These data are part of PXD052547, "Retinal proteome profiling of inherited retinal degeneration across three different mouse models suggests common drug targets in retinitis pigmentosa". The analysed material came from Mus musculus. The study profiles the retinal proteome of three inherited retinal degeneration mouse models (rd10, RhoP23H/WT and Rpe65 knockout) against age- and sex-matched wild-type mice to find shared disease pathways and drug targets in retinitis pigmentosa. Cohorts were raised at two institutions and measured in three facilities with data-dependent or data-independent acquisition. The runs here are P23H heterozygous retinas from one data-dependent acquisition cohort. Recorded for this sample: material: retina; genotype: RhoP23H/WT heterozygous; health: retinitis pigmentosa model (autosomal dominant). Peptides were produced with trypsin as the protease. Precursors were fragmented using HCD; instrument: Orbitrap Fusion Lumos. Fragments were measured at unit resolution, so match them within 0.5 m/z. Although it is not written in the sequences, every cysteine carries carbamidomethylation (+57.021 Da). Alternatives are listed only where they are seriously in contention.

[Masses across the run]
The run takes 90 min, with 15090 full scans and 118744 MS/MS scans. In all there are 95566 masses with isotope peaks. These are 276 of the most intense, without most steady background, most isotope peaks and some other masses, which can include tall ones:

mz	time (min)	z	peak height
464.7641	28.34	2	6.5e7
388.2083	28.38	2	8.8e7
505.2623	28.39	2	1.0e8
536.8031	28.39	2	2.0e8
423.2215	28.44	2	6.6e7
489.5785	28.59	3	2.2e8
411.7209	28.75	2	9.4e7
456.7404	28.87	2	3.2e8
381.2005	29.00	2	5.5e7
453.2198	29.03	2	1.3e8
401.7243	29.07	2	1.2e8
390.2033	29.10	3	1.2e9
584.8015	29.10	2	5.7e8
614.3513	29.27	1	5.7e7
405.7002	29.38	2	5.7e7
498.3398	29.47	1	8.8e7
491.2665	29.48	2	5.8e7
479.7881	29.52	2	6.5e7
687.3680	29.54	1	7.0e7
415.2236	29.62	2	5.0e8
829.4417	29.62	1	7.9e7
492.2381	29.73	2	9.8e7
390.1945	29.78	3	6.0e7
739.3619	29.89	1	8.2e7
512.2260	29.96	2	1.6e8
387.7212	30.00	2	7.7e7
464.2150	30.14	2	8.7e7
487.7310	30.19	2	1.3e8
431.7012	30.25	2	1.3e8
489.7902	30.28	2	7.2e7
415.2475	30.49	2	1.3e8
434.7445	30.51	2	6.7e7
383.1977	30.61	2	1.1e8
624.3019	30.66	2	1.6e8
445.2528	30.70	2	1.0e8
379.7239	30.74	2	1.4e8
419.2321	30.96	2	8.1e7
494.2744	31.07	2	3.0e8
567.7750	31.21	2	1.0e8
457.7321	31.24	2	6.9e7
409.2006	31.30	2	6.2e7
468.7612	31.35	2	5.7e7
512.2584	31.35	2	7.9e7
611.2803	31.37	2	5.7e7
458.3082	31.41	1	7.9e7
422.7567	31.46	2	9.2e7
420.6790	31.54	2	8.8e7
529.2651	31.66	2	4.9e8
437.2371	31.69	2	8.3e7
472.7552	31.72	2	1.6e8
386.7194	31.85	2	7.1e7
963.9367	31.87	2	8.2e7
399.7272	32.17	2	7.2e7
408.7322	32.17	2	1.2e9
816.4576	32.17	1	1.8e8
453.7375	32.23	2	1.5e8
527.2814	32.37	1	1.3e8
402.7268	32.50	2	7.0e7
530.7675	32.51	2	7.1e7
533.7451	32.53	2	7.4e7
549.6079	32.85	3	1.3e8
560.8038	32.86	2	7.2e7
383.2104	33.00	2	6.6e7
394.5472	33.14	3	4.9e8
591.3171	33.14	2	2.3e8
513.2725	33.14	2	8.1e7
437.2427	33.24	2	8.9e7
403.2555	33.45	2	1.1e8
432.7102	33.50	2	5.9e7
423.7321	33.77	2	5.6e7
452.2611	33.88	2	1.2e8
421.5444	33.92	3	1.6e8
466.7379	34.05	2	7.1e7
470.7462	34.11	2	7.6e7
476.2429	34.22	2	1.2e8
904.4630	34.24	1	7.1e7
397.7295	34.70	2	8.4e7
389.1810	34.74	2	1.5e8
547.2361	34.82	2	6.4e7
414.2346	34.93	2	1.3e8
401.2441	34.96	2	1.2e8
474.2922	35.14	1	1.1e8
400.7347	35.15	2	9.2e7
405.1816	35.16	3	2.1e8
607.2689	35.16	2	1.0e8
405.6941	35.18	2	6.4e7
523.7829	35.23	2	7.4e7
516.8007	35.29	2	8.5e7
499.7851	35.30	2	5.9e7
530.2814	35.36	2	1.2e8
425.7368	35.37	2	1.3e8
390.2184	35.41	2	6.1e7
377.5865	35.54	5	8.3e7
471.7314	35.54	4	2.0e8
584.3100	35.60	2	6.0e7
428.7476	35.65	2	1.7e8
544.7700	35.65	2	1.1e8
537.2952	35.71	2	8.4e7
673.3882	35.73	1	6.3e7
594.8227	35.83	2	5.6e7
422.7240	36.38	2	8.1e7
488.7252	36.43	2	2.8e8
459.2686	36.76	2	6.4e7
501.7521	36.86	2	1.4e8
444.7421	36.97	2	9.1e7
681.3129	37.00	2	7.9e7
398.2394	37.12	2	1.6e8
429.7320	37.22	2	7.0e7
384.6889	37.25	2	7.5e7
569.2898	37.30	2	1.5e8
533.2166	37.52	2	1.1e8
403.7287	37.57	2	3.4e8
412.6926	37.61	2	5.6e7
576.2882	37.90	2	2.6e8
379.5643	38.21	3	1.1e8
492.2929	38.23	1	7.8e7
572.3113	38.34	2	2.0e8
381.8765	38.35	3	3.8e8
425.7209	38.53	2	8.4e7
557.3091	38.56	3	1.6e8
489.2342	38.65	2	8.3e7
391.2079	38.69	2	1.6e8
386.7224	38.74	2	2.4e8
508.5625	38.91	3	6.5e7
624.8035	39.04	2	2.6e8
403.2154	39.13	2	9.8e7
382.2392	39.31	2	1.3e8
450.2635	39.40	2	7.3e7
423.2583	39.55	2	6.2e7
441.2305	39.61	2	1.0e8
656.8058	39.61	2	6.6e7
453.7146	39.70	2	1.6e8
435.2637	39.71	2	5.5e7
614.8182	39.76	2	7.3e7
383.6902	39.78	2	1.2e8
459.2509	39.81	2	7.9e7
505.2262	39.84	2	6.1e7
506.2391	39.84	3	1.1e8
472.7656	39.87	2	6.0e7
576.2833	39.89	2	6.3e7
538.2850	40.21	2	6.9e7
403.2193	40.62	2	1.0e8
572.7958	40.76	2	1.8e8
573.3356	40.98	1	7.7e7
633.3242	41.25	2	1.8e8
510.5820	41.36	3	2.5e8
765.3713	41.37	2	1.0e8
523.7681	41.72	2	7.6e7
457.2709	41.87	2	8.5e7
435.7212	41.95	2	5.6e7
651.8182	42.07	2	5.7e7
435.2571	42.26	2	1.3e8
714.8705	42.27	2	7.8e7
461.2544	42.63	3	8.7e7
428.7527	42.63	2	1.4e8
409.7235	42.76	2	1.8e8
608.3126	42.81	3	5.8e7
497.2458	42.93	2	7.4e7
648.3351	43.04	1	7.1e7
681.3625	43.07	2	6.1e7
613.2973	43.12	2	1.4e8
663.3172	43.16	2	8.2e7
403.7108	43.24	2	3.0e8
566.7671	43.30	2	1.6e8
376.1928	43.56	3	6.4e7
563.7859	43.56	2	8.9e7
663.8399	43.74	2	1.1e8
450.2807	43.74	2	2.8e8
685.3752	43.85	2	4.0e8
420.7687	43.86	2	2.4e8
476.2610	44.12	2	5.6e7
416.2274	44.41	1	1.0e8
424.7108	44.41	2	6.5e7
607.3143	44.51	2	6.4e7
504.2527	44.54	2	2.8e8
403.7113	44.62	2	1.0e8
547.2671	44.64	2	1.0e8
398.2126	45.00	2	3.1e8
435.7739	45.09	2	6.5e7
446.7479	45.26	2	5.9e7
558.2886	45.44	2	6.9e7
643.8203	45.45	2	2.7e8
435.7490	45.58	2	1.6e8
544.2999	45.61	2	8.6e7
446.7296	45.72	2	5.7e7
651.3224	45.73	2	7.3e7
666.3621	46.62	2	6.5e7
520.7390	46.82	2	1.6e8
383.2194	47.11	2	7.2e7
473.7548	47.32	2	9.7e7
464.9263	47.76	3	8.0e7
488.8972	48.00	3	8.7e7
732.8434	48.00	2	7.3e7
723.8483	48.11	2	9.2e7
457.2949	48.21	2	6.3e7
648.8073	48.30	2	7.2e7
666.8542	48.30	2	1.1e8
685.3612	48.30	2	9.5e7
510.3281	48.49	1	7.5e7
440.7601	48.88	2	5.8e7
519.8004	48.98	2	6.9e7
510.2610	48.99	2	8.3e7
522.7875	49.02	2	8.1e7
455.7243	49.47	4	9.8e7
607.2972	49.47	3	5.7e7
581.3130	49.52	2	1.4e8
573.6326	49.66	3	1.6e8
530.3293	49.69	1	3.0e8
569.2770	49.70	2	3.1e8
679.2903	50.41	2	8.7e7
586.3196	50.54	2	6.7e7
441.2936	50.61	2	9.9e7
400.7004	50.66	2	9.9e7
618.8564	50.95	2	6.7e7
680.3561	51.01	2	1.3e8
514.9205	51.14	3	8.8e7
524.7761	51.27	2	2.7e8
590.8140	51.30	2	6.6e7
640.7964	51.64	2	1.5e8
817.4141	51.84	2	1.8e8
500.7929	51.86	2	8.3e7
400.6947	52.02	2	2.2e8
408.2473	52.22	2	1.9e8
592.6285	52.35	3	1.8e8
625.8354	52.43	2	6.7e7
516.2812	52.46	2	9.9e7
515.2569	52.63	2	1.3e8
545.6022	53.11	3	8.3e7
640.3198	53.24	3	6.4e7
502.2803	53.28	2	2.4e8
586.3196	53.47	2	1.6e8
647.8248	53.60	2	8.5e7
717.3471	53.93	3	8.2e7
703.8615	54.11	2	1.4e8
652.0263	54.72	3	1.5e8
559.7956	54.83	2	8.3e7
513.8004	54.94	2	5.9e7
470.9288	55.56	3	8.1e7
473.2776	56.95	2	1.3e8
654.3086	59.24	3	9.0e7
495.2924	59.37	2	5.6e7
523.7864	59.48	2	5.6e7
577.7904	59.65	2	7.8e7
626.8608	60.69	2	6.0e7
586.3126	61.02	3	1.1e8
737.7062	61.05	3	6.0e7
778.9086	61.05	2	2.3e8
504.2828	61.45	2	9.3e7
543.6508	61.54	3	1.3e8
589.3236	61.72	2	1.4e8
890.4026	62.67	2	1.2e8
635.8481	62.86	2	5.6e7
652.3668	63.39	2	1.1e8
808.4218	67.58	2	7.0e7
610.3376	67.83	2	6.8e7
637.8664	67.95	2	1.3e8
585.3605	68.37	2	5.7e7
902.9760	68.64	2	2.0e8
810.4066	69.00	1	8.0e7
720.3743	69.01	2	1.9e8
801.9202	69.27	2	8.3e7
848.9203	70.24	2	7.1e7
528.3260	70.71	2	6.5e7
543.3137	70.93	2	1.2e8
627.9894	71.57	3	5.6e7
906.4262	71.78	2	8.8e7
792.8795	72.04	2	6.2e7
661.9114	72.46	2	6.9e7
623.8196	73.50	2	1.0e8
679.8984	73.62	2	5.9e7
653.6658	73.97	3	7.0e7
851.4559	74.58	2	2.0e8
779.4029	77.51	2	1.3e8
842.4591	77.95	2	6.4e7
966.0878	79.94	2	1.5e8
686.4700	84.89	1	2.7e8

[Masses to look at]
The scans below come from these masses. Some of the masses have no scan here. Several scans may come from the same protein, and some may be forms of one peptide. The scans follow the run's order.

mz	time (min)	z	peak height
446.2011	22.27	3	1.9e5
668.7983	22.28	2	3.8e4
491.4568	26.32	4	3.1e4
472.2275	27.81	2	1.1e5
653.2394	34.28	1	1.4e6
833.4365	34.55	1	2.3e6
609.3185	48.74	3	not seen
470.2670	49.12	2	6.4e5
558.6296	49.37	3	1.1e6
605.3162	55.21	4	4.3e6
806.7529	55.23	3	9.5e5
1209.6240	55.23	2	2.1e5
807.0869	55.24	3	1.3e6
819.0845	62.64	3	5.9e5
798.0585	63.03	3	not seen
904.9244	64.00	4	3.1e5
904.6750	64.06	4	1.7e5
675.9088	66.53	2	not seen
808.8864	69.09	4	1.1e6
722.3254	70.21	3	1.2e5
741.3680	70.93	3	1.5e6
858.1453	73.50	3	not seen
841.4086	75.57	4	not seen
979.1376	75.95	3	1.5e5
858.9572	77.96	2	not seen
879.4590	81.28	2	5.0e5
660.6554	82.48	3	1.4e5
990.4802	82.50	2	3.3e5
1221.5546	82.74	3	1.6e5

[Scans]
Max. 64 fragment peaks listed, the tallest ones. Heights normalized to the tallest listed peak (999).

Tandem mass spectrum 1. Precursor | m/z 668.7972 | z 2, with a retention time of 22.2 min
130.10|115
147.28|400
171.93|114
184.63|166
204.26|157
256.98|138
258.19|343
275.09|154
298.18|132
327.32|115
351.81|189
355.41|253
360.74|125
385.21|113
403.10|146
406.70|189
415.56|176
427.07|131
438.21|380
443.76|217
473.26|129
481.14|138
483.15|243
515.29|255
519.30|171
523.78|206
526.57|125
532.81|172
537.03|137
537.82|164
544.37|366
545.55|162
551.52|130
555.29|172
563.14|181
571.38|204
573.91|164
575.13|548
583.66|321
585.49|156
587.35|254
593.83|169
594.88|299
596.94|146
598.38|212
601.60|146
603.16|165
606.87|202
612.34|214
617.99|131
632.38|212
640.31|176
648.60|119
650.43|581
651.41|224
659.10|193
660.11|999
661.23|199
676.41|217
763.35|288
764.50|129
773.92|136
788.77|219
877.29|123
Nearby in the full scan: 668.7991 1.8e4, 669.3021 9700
Matched peaks: 147.28 = y1 +K, 275.09 = y2 +Q, 438.21 = y3 +Y, 575.13 = y4 +H, 676.41 = y5 +T, 763.35 = y6 +S, 877.29 = y7 +N, 583.66 = y11++, 640.31 = y13++ +GG, 171.93 = b3 +GGG, 130.10 = y1-NH3, 258.19 = a5 or y2-NH3, 660.11 = precursor-H2O++, 764.50 = y6 M+1
Possible identities:
1. GGGGGSSNSTHYQK (prob. 99%)

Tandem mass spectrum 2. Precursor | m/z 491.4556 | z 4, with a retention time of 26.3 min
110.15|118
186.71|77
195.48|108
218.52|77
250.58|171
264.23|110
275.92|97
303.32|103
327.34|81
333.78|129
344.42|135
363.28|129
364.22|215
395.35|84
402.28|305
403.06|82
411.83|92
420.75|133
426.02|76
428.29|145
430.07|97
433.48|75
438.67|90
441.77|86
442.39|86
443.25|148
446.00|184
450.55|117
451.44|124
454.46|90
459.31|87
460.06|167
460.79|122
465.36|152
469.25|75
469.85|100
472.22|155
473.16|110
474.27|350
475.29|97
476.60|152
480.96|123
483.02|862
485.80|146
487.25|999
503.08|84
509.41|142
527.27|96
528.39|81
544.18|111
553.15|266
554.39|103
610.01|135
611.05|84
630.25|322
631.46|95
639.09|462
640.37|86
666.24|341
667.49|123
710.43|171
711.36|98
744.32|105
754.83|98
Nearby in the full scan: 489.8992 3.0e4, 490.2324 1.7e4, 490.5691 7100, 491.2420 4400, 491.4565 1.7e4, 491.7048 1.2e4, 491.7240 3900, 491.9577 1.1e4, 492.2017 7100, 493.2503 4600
Matched peaks: 303.32 = y3 +AGR, 666.24 = y6 +PEH, 402.28 = y7++ +H, 446.00 = y8++ +S, 639.09 = y12++, 426.02 = b3 +HQC, 527.27 = b4 +T, 264.23 = b4++, 344.42 = b5++ +C, 744.32 = b6 +G, 433.48 = b11+++, 487.25 = precursor-H2O++++, 110.15 = imm. H
Possible identities:
1. HQCTCGNTNSHPEHAGR (prob. 99%)

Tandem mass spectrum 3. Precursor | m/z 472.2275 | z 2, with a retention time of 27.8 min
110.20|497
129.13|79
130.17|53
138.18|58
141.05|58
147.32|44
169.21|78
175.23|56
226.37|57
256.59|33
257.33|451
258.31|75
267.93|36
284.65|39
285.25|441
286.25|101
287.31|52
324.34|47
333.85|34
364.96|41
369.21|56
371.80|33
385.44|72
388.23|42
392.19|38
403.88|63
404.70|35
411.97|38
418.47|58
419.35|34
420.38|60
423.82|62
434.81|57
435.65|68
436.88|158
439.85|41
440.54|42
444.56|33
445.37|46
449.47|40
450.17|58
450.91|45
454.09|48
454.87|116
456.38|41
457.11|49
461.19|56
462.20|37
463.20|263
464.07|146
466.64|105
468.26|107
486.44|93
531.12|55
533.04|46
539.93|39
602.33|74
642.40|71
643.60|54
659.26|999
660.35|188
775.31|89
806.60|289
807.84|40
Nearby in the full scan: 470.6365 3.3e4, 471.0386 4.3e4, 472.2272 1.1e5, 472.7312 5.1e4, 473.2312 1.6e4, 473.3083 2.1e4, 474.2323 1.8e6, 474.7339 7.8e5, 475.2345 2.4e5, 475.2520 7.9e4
Matched peaks: 175.23 = y1 +R, 602.33 = y6, 659.26 = y7 +G, 806.60 = y8 +F, 285.25 = b2 +HF, 642.40 = y7-NH3, 324.34 = b3-H2O, 257.33 = a2, 463.20 = precursor-H2O++, 660.35 = y7 M+1
Possible identities:
1. HFGAGGNQR (prob. 70%)

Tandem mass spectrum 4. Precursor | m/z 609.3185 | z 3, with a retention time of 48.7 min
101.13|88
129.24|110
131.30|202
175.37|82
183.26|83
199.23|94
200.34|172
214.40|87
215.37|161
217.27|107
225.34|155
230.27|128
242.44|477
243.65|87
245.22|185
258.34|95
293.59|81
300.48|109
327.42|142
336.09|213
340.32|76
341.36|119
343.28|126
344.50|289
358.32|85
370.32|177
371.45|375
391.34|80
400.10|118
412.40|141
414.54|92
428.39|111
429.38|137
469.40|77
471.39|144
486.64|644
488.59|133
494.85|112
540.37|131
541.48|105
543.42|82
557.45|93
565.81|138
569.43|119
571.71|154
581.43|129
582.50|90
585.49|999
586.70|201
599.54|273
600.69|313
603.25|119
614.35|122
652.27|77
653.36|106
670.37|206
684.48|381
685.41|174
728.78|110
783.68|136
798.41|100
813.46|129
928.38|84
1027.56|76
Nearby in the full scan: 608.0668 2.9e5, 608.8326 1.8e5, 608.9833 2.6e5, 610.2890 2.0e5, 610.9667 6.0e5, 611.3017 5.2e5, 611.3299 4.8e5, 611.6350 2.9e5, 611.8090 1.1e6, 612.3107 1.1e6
Matched peaks: 175.37 = y1 +R, 486.64 = y4 +LPT, 599.54 = y5 +L, 300.48 = y5++, 728.78 = y13++, 371.45 = b3 +EIK, 258.34 = y2-H2O, 225.34 = b2-H2O, 215.37 = a2, 614.35 = b5 or b11++
Possible identities:
1. EIKDQGAQMEPLLPTR (prob. 95%)

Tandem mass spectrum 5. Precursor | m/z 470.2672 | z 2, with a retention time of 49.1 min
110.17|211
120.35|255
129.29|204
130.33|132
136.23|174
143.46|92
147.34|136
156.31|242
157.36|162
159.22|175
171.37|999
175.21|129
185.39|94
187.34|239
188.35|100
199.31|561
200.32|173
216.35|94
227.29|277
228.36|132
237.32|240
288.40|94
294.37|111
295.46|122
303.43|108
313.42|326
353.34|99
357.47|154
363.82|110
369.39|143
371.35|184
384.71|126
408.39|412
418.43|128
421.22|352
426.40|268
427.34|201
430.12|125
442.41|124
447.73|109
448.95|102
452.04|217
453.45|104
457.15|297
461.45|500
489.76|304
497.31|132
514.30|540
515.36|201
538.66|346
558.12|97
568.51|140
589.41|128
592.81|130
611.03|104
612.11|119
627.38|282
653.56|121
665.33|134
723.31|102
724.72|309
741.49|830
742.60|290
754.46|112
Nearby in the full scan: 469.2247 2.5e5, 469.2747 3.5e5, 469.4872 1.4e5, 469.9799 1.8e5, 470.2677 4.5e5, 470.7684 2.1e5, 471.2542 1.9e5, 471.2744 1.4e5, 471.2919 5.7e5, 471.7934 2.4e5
Matched peaks: 156.31 = y1 +H, 227.29 = y2 +A, 514.30 = y5 +SSI, 627.38 = y6 +L, 741.49 = y7 +N, 421.22 = y8++ +V, 199.31 = b2 +VV, 313.42 = b3 +N, 426.40 = b4 +L, 408.39 = b4-H2O, 171.37 = a2, 461.45 = precursor-H2O++, 110.17 = imm. H, 515.36 = y5 M+1, 742.60 = y7 M+1
Possible identities:
1. VVNLSSIAH (prob. 99%)

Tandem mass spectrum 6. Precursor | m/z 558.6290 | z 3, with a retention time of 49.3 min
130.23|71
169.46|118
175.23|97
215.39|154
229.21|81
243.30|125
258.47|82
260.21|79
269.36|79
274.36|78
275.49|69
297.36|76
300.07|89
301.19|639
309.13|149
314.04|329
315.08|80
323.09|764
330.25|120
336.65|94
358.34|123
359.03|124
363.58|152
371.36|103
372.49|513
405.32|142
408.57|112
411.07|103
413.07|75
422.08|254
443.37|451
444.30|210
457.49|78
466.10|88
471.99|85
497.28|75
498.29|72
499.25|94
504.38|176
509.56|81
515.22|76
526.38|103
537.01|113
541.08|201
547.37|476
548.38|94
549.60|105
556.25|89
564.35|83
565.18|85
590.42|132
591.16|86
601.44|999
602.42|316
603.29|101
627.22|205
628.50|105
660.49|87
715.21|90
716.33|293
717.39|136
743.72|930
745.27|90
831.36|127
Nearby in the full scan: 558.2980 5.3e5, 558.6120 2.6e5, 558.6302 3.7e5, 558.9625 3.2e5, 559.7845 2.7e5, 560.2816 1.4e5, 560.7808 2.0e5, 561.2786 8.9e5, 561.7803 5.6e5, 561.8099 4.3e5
Matched peaks: none made
Possible identities: unknown

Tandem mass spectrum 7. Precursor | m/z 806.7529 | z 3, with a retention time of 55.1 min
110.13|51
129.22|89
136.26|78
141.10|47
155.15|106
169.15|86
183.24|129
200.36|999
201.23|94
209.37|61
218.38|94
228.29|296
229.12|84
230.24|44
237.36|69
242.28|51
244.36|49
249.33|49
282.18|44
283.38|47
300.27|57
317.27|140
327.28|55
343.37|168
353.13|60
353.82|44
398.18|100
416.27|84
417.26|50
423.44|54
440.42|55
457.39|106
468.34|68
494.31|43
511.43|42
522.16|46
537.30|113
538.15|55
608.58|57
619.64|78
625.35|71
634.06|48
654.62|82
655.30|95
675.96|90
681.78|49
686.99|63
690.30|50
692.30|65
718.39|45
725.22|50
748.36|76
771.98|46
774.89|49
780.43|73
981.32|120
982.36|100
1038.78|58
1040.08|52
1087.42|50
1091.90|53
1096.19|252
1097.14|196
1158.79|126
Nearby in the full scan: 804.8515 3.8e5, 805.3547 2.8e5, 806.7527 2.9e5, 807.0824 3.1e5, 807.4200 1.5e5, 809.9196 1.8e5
Matched peaks: 218.38 = y2 +AK, 317.27 = y3 +V, 416.27 = y4 +V, 1038.78 = y19++, 1096.19 = y20++ +D, 228.29 = b2 +NI, 343.37 = b3 +D, 457.39 = b4 +N, 625.35 = b6 +PA, 129.22 = y1-H2O, 440.42 = b4-NH3, 537.30 = b5-NH3, 200.36 = a2 or y2-H2O, 110.13 = imm. H, 136.26 = imm. Y
Possible identities:
1. NIDNPAIADIYTEHAHQVVVAK (prob. 90%)

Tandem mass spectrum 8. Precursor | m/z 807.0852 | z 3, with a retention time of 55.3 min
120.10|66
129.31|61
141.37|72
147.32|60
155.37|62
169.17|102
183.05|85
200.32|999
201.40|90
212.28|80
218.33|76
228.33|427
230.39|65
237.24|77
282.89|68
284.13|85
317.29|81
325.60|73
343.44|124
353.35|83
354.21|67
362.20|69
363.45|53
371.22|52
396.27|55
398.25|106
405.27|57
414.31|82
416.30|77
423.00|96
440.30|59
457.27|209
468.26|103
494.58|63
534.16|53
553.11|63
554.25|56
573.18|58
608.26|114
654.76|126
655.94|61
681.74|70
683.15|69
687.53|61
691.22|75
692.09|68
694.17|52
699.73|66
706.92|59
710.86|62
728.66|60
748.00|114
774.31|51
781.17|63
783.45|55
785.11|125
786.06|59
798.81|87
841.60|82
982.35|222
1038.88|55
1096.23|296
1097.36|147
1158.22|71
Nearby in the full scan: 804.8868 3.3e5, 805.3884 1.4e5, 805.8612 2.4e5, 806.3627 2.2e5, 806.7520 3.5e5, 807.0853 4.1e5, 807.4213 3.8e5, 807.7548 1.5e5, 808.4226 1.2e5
Matched peaks: 147.32 = y1 +K, 218.33 = y2 +A, 317.29 = y3 +V, 416.30 = y4 +V, 748.00 = y13++, 654.76 = y18+++, 1096.23 = y20++ +DN, 228.33 = b2 +NI, 457.27 = b4 +DN, 398.25 = y4-H2O, 440.30 = b4-NH3, 608.26 = b6-NH3, 706.92 = b13-H2O++, 200.32 = a2 or y2-H2O
Possible identities:
1. NIDNPAIADIYTEHAHQVVVAK as its M+1 isotope (prob. 80%)
2. NIDNPAIADIYTEHAHQ(+0.98)VVVAK (prob. 10%)
The extra dalton could be deamidation or an isotope peak.

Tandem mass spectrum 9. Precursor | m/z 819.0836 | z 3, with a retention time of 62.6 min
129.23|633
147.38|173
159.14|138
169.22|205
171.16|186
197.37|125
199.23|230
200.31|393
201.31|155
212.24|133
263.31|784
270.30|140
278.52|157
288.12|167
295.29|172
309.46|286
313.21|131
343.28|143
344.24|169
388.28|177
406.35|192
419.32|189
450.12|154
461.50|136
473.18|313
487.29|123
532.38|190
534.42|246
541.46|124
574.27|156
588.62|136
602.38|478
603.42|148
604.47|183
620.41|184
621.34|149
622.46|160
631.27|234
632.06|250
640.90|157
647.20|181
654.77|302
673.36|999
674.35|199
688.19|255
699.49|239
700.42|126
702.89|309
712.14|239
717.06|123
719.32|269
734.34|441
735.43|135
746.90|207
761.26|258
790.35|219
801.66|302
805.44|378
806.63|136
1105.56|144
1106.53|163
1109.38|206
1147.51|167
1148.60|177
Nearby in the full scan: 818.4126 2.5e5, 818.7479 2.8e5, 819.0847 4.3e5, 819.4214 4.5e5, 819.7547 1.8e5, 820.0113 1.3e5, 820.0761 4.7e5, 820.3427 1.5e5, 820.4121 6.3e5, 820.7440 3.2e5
Matched peaks: 147.38 = y1 +K, 406.35 = y3 +QM, 534.42 = y4 +Q, 734.34 = y6 +SL, 805.44 = y7 +A, 1147.51 = y10 +NVE, 673.36 = y12++ +PT, 200.31 = b2 +AK, 801.66 = b7, 450.12 = b8++ +P, 654.77 = b12++, 761.26 = b14++ +NV, 129.23 = y1-H2O, 388.28 = y3-H2O, 735.43 = y6 M+1, 806.63 = y7 M+1
Possible identities:
1. AKPVFEEPPNPTNVEASLQQMK as its M+1 isotope (prob. 80%)
2. AKPVFEEPPN(+0.98)PTNVEASLQQMK (prob. 5%)
The extra dalton could be deamidation or an isotope peak.

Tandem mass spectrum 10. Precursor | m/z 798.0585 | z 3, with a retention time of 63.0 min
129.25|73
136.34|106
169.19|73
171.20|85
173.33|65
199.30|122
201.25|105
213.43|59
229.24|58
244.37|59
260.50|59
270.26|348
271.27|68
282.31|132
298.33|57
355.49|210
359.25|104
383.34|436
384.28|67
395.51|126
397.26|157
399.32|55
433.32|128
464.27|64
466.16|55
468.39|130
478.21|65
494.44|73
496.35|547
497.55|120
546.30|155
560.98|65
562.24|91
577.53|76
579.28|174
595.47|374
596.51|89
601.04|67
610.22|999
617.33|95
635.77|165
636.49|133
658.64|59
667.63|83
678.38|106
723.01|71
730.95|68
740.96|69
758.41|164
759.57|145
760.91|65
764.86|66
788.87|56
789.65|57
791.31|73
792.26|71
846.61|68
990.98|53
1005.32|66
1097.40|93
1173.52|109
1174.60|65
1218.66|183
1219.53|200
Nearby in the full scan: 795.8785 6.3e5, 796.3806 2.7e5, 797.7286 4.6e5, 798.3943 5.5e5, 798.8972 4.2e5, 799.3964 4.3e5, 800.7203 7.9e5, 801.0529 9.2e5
Matched peaks: 397.26 = y3 +HLK, 846.61 = y7, 1218.66 = y11, 610.22 = y11++, 667.63 = y12++ +D, 788.87 = y14++ +DQ, 1005.32 = y18++, 1097.40 = y20++ +AL, 270.26 = b3 +TPA, 383.34 = b4 +L, 496.35 = b5 +I, 595.47 = b6 +V, 758.41 = b7 +Y, 1173.52 = b11, 635.77 = b12++ +P, 129.25 = y1-H2O, 601.04 = y11-H2O++, 577.53 = b6-H2O, 171.20 = a2, 468.39 = a5, 199.30 = b2 or y3++, 136.34 = imm. Y, 384.28 = b4 M+1, 497.55 = b5 M+1, 596.51 = b6 M+1, 1174.60 = b11 M+1
Possible identities:
1. TPALIVYGDQDPMGSSSFQHLK as its M+1 isotope (prob. 85%)

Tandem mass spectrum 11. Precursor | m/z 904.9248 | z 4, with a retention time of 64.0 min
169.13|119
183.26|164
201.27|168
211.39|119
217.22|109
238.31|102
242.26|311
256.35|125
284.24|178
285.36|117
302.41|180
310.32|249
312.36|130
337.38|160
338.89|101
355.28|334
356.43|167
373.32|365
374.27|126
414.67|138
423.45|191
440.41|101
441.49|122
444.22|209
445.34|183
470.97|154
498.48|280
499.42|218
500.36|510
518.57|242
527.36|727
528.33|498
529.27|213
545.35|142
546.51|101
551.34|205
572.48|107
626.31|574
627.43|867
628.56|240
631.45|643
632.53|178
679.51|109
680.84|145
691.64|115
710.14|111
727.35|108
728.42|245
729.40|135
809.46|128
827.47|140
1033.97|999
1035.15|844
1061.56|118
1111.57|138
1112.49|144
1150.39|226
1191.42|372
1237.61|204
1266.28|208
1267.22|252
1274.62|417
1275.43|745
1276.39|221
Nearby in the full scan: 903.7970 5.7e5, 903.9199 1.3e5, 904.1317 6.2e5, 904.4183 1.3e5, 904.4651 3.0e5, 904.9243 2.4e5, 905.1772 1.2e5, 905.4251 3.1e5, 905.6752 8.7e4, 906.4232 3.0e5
Matched peaks: 1274.62 = y24++, 201.27 = b2 +EA, 728.42 = b7, 827.47 = b8 +V, 809.46 = b8-H2O, 470.97 = y8++ or b9++, 1111.57 = y20++ or b22-H2O++, 729.40 = b7 M+1
Possible identities:
1. EATDTPIVIQPASATETTQLTADSHPSYHTDGFN as its M+1 isotope (prob. 85%)

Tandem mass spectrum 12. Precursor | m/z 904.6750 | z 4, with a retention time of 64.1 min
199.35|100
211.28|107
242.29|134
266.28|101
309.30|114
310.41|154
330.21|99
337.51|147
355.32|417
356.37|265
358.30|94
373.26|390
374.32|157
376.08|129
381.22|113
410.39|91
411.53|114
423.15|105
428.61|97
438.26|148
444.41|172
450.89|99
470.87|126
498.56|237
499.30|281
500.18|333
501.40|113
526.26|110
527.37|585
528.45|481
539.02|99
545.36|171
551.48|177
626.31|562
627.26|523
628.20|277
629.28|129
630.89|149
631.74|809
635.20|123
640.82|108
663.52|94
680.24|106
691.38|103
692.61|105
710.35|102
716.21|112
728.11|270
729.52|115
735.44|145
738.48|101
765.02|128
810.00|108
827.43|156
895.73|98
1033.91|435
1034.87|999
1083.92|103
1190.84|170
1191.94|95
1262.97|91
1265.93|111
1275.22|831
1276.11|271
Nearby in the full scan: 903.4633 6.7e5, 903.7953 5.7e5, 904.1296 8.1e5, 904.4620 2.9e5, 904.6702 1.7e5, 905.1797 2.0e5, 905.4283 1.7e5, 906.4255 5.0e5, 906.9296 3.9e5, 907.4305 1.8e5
Matched peaks: 1190.84 = y22++, 827.43 = b8, 1034.87 = b20++, 500.18 = b5-H2O, 710.35 = b7-H2O, 470.87 = y8++ or b9++
Possible identities:
1. EATDTPIVIQPASATETTQLTADSHPSYHTDGFN (prob. 90%)

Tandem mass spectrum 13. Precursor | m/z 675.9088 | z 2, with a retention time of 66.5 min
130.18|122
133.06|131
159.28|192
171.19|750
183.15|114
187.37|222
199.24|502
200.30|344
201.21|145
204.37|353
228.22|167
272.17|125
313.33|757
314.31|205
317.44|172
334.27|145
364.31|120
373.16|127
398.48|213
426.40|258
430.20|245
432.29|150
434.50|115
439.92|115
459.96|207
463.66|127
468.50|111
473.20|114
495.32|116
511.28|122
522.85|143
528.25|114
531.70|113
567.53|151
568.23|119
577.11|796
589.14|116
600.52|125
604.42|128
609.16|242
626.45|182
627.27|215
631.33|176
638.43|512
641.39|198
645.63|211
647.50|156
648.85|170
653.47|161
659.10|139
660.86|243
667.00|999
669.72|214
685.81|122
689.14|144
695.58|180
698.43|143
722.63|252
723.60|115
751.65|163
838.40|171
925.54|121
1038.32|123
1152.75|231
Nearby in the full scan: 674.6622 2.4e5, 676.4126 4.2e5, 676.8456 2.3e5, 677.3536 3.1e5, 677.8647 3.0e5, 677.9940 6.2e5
Compared with scan 5, the neutral mass is about 411.28 Da heavier. Shared peaks include that scan's b2, b3 and b4. Shifted by that mass, divided by the ion's charge: scan 5's y1 to 567.53 (y5 here), y2 to 638.43 (y6 here), y5 to 925.54 (y9 here), y7 to 1152.75 (y11 here), y8++ to 626.45 (y12++ here).
Matched peaks: 204.37 = y2 +GK, 317.44 = y3 +I, 430.20 = y4 +L, 567.53 = y5 +H, 638.43 = y6 +A, 751.65 = y7 +I, 838.40 = y8 +S, 925.54 = y9 +S, 1152.75 = y11 +NL, 577.11 = y11++, 626.45 = y12++ +V, 199.24 = b2 +VV, 313.33 = b3 +N, 426.40 = b4 +L, 600.52 = b6 +SS, 130.18 = y1-NH3, 495.32 = b5-H2O, 695.58 = b7-H2O, 171.19 = a2, 398.48 = a4, 667.00 = precursor-H2O++
Possible identities:
1. VVNLSSIAHLIGK (prob. 99%)

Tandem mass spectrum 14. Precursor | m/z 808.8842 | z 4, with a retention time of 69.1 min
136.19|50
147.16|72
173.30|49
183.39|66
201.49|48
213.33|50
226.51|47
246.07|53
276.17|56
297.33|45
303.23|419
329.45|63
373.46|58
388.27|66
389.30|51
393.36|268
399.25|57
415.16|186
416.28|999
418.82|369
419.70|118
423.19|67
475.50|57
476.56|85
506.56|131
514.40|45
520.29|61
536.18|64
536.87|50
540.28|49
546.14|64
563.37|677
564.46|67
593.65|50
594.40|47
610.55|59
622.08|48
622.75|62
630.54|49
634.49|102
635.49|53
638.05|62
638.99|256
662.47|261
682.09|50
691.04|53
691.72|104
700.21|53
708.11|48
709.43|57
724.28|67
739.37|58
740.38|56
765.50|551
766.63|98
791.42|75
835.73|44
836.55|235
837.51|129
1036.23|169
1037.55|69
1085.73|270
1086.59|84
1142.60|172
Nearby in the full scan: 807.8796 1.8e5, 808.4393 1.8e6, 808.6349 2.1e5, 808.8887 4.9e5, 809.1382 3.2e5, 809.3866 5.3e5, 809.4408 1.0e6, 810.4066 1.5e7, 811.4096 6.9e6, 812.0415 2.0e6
Matched peaks: 147.16 = y1 +K, 540.28 = y4 +YTE, 739.37 = y7 +GAA, 836.55 = y8 +P, 418.82 = y8++, 638.99 = y12++, 423.19 = b3 +DCF, 536.18 = b4 +I, 765.50 = b13++, 1036.23 = b19++, 691.72 = b19+++, 1085.73 = b20++ +V, 1142.60 = b21++ +I, 594.40 = y5-NH3, 136.19 = imm. Y, 837.51 = y8 M+1
Possible identities:
1. DCFIVYQ(+0.98)GHHGDVGAPMADVILPGAAYTEK (prob. 70%)
2. DCFIVYQGHHGDVGAPMADVILPGAAYTEK as its M+1 isotope (prob. 10%)
The extra dalton could be deamidation or an isotope peak.

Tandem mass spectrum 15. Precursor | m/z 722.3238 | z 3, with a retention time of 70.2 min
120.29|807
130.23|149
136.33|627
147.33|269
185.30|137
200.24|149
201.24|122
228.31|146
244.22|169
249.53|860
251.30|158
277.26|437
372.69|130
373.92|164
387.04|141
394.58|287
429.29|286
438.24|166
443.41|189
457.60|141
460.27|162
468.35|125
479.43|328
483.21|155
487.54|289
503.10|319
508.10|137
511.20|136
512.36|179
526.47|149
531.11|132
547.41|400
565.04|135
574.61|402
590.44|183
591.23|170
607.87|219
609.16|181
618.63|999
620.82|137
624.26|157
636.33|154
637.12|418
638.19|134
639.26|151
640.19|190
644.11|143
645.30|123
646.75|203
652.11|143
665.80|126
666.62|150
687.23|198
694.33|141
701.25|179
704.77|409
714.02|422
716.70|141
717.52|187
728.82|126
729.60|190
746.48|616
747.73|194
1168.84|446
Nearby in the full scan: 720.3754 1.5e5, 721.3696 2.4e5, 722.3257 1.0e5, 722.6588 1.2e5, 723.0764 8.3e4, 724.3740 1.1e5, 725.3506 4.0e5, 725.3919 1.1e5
Matched peaks: 147.33 = y1 +K, 460.27 = y4 +ELA, 547.41 = y5 +S, 618.63 = y6 +A, 746.48 = y7 +Q, 373.92 = y7++, 701.25 = y12++, 636.33 = b5, 646.75 = b10++, 130.23 = y1-NH3, 200.24 = y2-H2O, 443.41 = y4-NH3, 729.60 = y7-NH3, 251.30 = a2, 716.70 = precursor-H2O+++, 120.29 = imm. F, 136.33 = imm. Y
Possible identities:
1. YDDIEETN(+0.98)YFQQASELAK (prob. 70%)
2. YDDIEETNYFQ(+0.98)QASELAK (prob. 15%)
3. YDDIEETNYFQQASELAK as its M+1 isotope (prob. 5%)

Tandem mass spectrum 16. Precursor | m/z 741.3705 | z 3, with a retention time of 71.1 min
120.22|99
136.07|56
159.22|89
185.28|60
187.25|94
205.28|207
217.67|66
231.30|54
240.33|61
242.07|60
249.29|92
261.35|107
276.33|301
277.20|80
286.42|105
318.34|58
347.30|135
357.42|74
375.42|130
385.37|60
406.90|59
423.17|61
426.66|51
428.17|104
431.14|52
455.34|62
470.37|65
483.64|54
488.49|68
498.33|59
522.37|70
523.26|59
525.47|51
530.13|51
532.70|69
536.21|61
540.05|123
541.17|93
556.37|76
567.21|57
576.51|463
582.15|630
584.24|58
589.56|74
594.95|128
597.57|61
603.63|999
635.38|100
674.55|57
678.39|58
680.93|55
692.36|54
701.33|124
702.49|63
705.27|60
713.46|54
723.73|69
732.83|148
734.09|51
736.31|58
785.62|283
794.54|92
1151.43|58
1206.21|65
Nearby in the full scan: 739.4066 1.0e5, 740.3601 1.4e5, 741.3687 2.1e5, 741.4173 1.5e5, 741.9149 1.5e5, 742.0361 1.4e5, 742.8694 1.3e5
Matched peaks: 261.35 = y2 +NK, 455.34 = y4 +GH, 701.33 = y14++, 794.54 = y15++ +W, 205.28 = b2 +FG, 276.33 = b3 +A, 375.42 = b4 +V, 522.37 = b5 +F, 785.62 = y15-H2O++, 187.25 = b2-H2O, 357.42 = b4-H2O, 120.22 = imm. F, 159.22 = imm. W
Possible identities:
1. FGAVFLWDTGSSVGEITGHNK (prob. 99%)

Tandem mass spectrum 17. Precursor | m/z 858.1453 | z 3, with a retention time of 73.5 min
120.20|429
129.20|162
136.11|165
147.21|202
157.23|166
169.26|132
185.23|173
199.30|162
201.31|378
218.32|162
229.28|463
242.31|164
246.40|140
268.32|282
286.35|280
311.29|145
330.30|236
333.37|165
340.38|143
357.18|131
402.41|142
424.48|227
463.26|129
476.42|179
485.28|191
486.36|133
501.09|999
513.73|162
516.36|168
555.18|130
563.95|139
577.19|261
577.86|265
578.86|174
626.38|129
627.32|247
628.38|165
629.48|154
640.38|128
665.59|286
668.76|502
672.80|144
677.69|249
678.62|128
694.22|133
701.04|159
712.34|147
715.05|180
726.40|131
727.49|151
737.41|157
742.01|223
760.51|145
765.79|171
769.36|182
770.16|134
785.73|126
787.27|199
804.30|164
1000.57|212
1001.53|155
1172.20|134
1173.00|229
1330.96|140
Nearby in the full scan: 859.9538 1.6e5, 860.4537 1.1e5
Matched peaks: 147.21 = y1 +K, 246.40 = y2 +V, 476.42 = y4 +TE, 1000.57 = y9, 501.09 = y9++, 1172.20 = y22++, 229.28 = b2 +VE, 330.30 = b3 +T, 769.36 = b7, 627.32 = b12++, 677.69 = b13++ +T, 129.20 = y1-H2O, 668.76 = b13-H2O++, 742.01 = b14-H2O++, 201.31 = a2, 120.20 = imm. F, 1001.53 = y9 M+1
Possible identities:
1. VETGILRPGMVVTFAPVNITTEVK as its M+1 isotope (prob. 85%)

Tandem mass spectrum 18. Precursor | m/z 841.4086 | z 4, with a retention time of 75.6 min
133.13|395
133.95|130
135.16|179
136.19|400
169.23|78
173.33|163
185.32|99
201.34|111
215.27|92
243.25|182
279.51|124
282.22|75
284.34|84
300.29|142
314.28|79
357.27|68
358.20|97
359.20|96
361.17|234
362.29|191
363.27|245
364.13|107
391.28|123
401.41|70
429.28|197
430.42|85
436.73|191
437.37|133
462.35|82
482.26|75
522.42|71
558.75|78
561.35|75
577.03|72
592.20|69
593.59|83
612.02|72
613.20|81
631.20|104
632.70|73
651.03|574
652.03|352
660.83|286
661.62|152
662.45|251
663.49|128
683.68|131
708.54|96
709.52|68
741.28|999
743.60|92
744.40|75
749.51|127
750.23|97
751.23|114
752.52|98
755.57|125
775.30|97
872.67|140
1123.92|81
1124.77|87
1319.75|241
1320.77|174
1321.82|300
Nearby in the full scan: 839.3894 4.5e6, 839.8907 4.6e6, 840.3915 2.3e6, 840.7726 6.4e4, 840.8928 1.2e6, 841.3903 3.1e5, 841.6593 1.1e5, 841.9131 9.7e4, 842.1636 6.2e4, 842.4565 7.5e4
Matched peaks: 391.28 = y3 +PFK, 462.35 = y4 +A, 662.45 = y6 +AE, 775.30 = y7 +I, 872.67 = y8 +P, 558.75 = y10++ +DE, 651.03 = y12++ +PS, 708.54 = y13++ +D, 243.25 = b2 +IE, 215.27 = a2, 314.28 = a3, 755.57 = a7, 136.19 = imm. Y, 663.49 = y6 M+1
Possible identities:
1. IEVEQALAHPYLEQYYDPSDEPIAEAPFK (prob. 90%)

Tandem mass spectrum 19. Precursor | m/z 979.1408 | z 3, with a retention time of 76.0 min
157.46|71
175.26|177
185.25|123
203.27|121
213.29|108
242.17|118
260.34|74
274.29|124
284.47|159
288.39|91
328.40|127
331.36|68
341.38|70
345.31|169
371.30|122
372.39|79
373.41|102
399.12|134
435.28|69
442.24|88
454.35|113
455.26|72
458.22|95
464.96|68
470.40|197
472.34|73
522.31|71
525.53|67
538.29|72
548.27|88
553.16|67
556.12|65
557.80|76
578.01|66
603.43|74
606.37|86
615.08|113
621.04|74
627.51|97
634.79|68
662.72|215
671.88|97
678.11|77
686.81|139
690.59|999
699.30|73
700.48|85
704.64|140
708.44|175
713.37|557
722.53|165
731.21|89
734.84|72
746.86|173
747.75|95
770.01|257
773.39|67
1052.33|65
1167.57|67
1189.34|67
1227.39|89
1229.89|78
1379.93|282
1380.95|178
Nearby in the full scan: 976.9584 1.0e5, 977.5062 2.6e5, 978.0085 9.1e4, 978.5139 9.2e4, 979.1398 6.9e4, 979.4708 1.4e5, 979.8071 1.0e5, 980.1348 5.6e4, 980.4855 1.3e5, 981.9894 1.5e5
Matched peaks: 175.26 = y1 +R, 288.39 = y2 +L, 435.28 = y3 +F, 708.44 = y5 +CL, 1167.57 = y10, 746.86 = y13++ +LPD, 1189.34 = y21++, 203.27 = b2 +AM, 274.29 = b3 +A, 345.31 = b4 +A, 1229.89 = b12, 671.88 = b13++ +L, 722.53 = b14++ +T, 185.25 = b2-H2O, 713.37 = b14-H2O++, 770.01 = b15-H2O++, 690.59 = y12++ or y5-H2O
Possible identities:
1. AMAALTDHPYASLTLPDDAASDCLFLR (prob. 99%)

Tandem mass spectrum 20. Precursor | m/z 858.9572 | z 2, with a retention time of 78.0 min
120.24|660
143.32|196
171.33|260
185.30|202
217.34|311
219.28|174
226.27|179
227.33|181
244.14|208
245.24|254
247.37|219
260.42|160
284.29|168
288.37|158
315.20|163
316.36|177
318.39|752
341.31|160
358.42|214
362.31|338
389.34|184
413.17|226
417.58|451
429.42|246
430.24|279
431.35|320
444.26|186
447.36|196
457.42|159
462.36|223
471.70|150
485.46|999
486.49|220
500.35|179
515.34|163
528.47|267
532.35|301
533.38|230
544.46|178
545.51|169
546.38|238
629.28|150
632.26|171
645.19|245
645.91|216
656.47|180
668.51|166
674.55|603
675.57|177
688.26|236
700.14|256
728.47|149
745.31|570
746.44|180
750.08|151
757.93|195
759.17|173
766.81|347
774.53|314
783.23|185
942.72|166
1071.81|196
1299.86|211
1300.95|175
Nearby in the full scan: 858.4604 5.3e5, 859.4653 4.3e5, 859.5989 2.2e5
Matched peaks: none made
Possible identities: no confident match

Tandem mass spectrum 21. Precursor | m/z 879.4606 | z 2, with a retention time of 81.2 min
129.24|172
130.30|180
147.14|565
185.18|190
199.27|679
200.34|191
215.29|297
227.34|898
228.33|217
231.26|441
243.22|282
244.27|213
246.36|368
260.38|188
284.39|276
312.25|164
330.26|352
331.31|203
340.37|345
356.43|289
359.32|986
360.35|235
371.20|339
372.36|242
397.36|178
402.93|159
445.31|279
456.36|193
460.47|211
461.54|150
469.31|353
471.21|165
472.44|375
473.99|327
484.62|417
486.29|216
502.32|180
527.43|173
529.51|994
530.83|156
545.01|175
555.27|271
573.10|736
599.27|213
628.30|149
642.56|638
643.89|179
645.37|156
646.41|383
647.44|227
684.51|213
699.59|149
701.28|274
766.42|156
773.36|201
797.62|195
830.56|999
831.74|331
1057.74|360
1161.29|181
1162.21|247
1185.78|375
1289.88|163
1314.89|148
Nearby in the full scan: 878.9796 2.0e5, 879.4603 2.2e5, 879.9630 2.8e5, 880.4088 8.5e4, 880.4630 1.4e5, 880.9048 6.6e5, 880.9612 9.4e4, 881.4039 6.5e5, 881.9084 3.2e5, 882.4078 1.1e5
Matched peaks: 147.14 = y1 +K, 246.36 = y2 +V, 359.32 = y3 +L, 472.44 = y4 +I, 529.51 = y5 +G, 642.56 = y6 +L, 830.56 = y8 +GM, 1057.74 = y10 +NI, 1185.78 = y11 +Q, 231.26 = b2 +DD, 330.26 = b3 +V, 445.31 = b4 +D, 502.32 = b5 +G, 701.28 = b7 +AQ, 129.24 = y1-H2O, 312.25 = b3-H2O, 555.27 = b6-H2O, 360.35 = y3 M+1, 831.74 = y8 M+1
Possible identities:
1. DDVDGAQNIGMLGILVK (prob. 99%)

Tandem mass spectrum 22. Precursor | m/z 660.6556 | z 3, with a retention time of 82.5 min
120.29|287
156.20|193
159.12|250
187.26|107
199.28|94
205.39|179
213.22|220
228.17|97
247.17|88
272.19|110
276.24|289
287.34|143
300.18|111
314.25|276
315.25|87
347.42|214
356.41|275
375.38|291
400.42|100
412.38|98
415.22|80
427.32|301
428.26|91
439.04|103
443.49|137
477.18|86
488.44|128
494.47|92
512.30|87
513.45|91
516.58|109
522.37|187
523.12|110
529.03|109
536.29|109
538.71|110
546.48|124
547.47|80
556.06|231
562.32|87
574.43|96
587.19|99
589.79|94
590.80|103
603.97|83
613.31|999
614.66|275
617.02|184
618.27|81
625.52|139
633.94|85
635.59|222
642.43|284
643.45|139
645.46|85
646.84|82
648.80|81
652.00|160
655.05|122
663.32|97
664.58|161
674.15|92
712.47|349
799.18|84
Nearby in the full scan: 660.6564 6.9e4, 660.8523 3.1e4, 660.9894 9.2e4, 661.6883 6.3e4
Relative to scan 16, this peptide measures about 242.14 Da lighter. Recurring here: scan 16's b3, b4 and b5. Shifted by that mass: that scan's y4 to 213.22 (y2 here).
Matched peaks: 156.20 = y1 +H, 213.22 = y2 +G, 314.25 = y3 +T, 427.32 = y4 +I, 613.31 = y6 +GE, 712.47 = y7 +V, 523.12 = y11++, 276.24 = b3 +FGA, 375.38 = b4 +V, 522.37 = b5 +F, 159.12 = imm. W, 428.26 = y4 M+1
Possible identities:
1. FGAVFLWDTGSSVGEITGH (prob. 99%)

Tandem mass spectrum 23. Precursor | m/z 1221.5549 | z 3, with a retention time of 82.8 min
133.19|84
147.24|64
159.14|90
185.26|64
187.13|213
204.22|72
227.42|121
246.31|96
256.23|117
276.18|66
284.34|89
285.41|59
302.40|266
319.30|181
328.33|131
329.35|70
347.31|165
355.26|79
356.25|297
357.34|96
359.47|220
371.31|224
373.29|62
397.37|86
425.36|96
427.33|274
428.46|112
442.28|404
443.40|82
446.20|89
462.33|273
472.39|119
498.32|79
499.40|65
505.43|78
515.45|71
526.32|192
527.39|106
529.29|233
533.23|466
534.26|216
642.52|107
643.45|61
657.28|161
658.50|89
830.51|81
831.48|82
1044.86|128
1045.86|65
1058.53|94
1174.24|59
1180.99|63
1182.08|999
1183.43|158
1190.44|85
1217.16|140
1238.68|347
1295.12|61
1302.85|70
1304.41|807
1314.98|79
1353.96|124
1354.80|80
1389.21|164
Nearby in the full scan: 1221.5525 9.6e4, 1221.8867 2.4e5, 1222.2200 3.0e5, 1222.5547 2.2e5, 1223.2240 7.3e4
Relative to scan 21, the neutral mass is about 1904.74 Da heavier. Shared peaks include that scan's y1, y2, y3, y4, y6 and y8.
Matched peaks: 147.24 = y1 +K, 246.31 = y2 +V, 359.47 = y3 +L, 472.39 = y4 +I, 642.52 = y6 +LG, 830.51 = y8 +GM, 1180.99 = y22++, 1183.43 = y33+++, 187.13 = b2 +DA, 302.40 = b3 +D, 462.33 = b4 +C, 533.23 = b5 +A, 1058.53 = b10, 1302.85 = b12 +MI, 1238.68 = y12-H2O, 284.34 = b3-H2O, 515.45 = b5-H2O, 159.14 = a2, 505.43 = a5, 529.29 = y5 or y10++, 534.26 = b5 M+1
Possible identities:
1. DADCAPEEAVMIGDDCRDDVDGAQNIGMLGILVK (prob. 90%)

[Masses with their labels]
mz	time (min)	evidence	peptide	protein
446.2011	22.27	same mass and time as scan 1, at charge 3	GGGGGSSNSTHYQK	Kif5c
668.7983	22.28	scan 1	GGGGGSSNSTHYQK	Kif5c
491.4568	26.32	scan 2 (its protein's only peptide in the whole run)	HQCTCGNTNSHPEHAGR	Hdac4 (rests on one peptide)
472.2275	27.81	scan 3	HFGAGGNQR (uncertain)	Vps35, if the peptide is right
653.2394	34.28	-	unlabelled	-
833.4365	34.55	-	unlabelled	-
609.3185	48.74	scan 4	EIKDQGAQMEPLLPTR	Slc4a10
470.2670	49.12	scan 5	VVNLSSIAH	Rdh12
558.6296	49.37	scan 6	unlabelled	-
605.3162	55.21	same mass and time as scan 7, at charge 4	NIDNPAIADIYTEHAHQVVVAK	Wdr1
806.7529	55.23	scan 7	NIDNPAIADIYTEHAHQVVVAK	Wdr1
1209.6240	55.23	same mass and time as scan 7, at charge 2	NIDNPAIADIYTEHAHQVVVAK	Wdr1
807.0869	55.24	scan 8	NIDNPAIADIYTEHAHQVVVAK as its M+1 isotope (uncertain)	Wdr1
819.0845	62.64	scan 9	AKPVFEEPPNPTNVEASLQQMK as its M+1 isotope (uncertain)	Tmod2
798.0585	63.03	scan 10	TPALIVYGDQDPMGSSSFQHLK as its M+1 isotope	Abhd14b
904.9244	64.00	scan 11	EATDTPIVIQPASATETTQLTADSHPSYHTDGFN as its M+1 isotope	Dnajc5
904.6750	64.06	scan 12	EATDTPIVIQPASATETTQLTADSHPSYHTDGFN	Dnajc5
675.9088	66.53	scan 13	VVNLSSIAHLIGK	Rdh12
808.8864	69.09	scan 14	DCFIVYQ(+0.98)GHHGDVGAPMADVILPGAAYTEK (uncertain)	Ndufs1
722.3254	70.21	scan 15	YDDIEETN(+0.98)YFQQASELAK (modification uncertain)	Ndufs1
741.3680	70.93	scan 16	FGAVFLWDTGSSVGEITGHNK	Wdr1
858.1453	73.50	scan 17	VETGILRPGMVVTFAPVNITTEVK as its M+1 isotope	Eef1a2
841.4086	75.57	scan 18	IEVEQALAHPYLEQYYDPSDEPIAEAPFK	Mapk1
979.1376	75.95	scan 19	AMAALTDHPYASLTLPDDAASDCLFLR	Ddah2
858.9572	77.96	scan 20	unlabelled	-
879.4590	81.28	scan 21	DDVDGAQNIGMLGILVK	Hdhd2
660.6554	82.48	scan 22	FGAVFLWDTGSSVGEITGH	Wdr1
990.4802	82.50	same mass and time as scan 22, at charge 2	FGAVFLWDTGSSVGEITGH	Wdr1
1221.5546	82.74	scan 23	DADCAPEEAVMIGDDCRDDVDGAQNIGMLGILVK	Hdhd2

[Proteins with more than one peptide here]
- Scans 5 and 13: 2 peptides of Retinol dehydrogenase 12 (Rdh12, Q8BYK4). These scans cover residues 170-182 of its 316 residues.
- Scans 7, 8, 16 and 22: 3 peptides of WD repeat-containing protein 1 (Wdr1, O88342). These scans cover residues 44-65 and 127-147 of its 606 residues.
- Scans 14 and 15: 2 peptides of NADH-ubiquinone oxidoreductase 75 kDa subunit, mitochondrial (Ndufs1, Q91VD9). These scans cover residues 563-592 and 656-673 of its 727 residues.
- Scans 21 and 23: 2 peptides of Haloacid dehalogenase-like hydrolase domain-containing protein 2 (Hdhd2, Q3UGR5). These scans cover residues 191-224 of its 259 residues.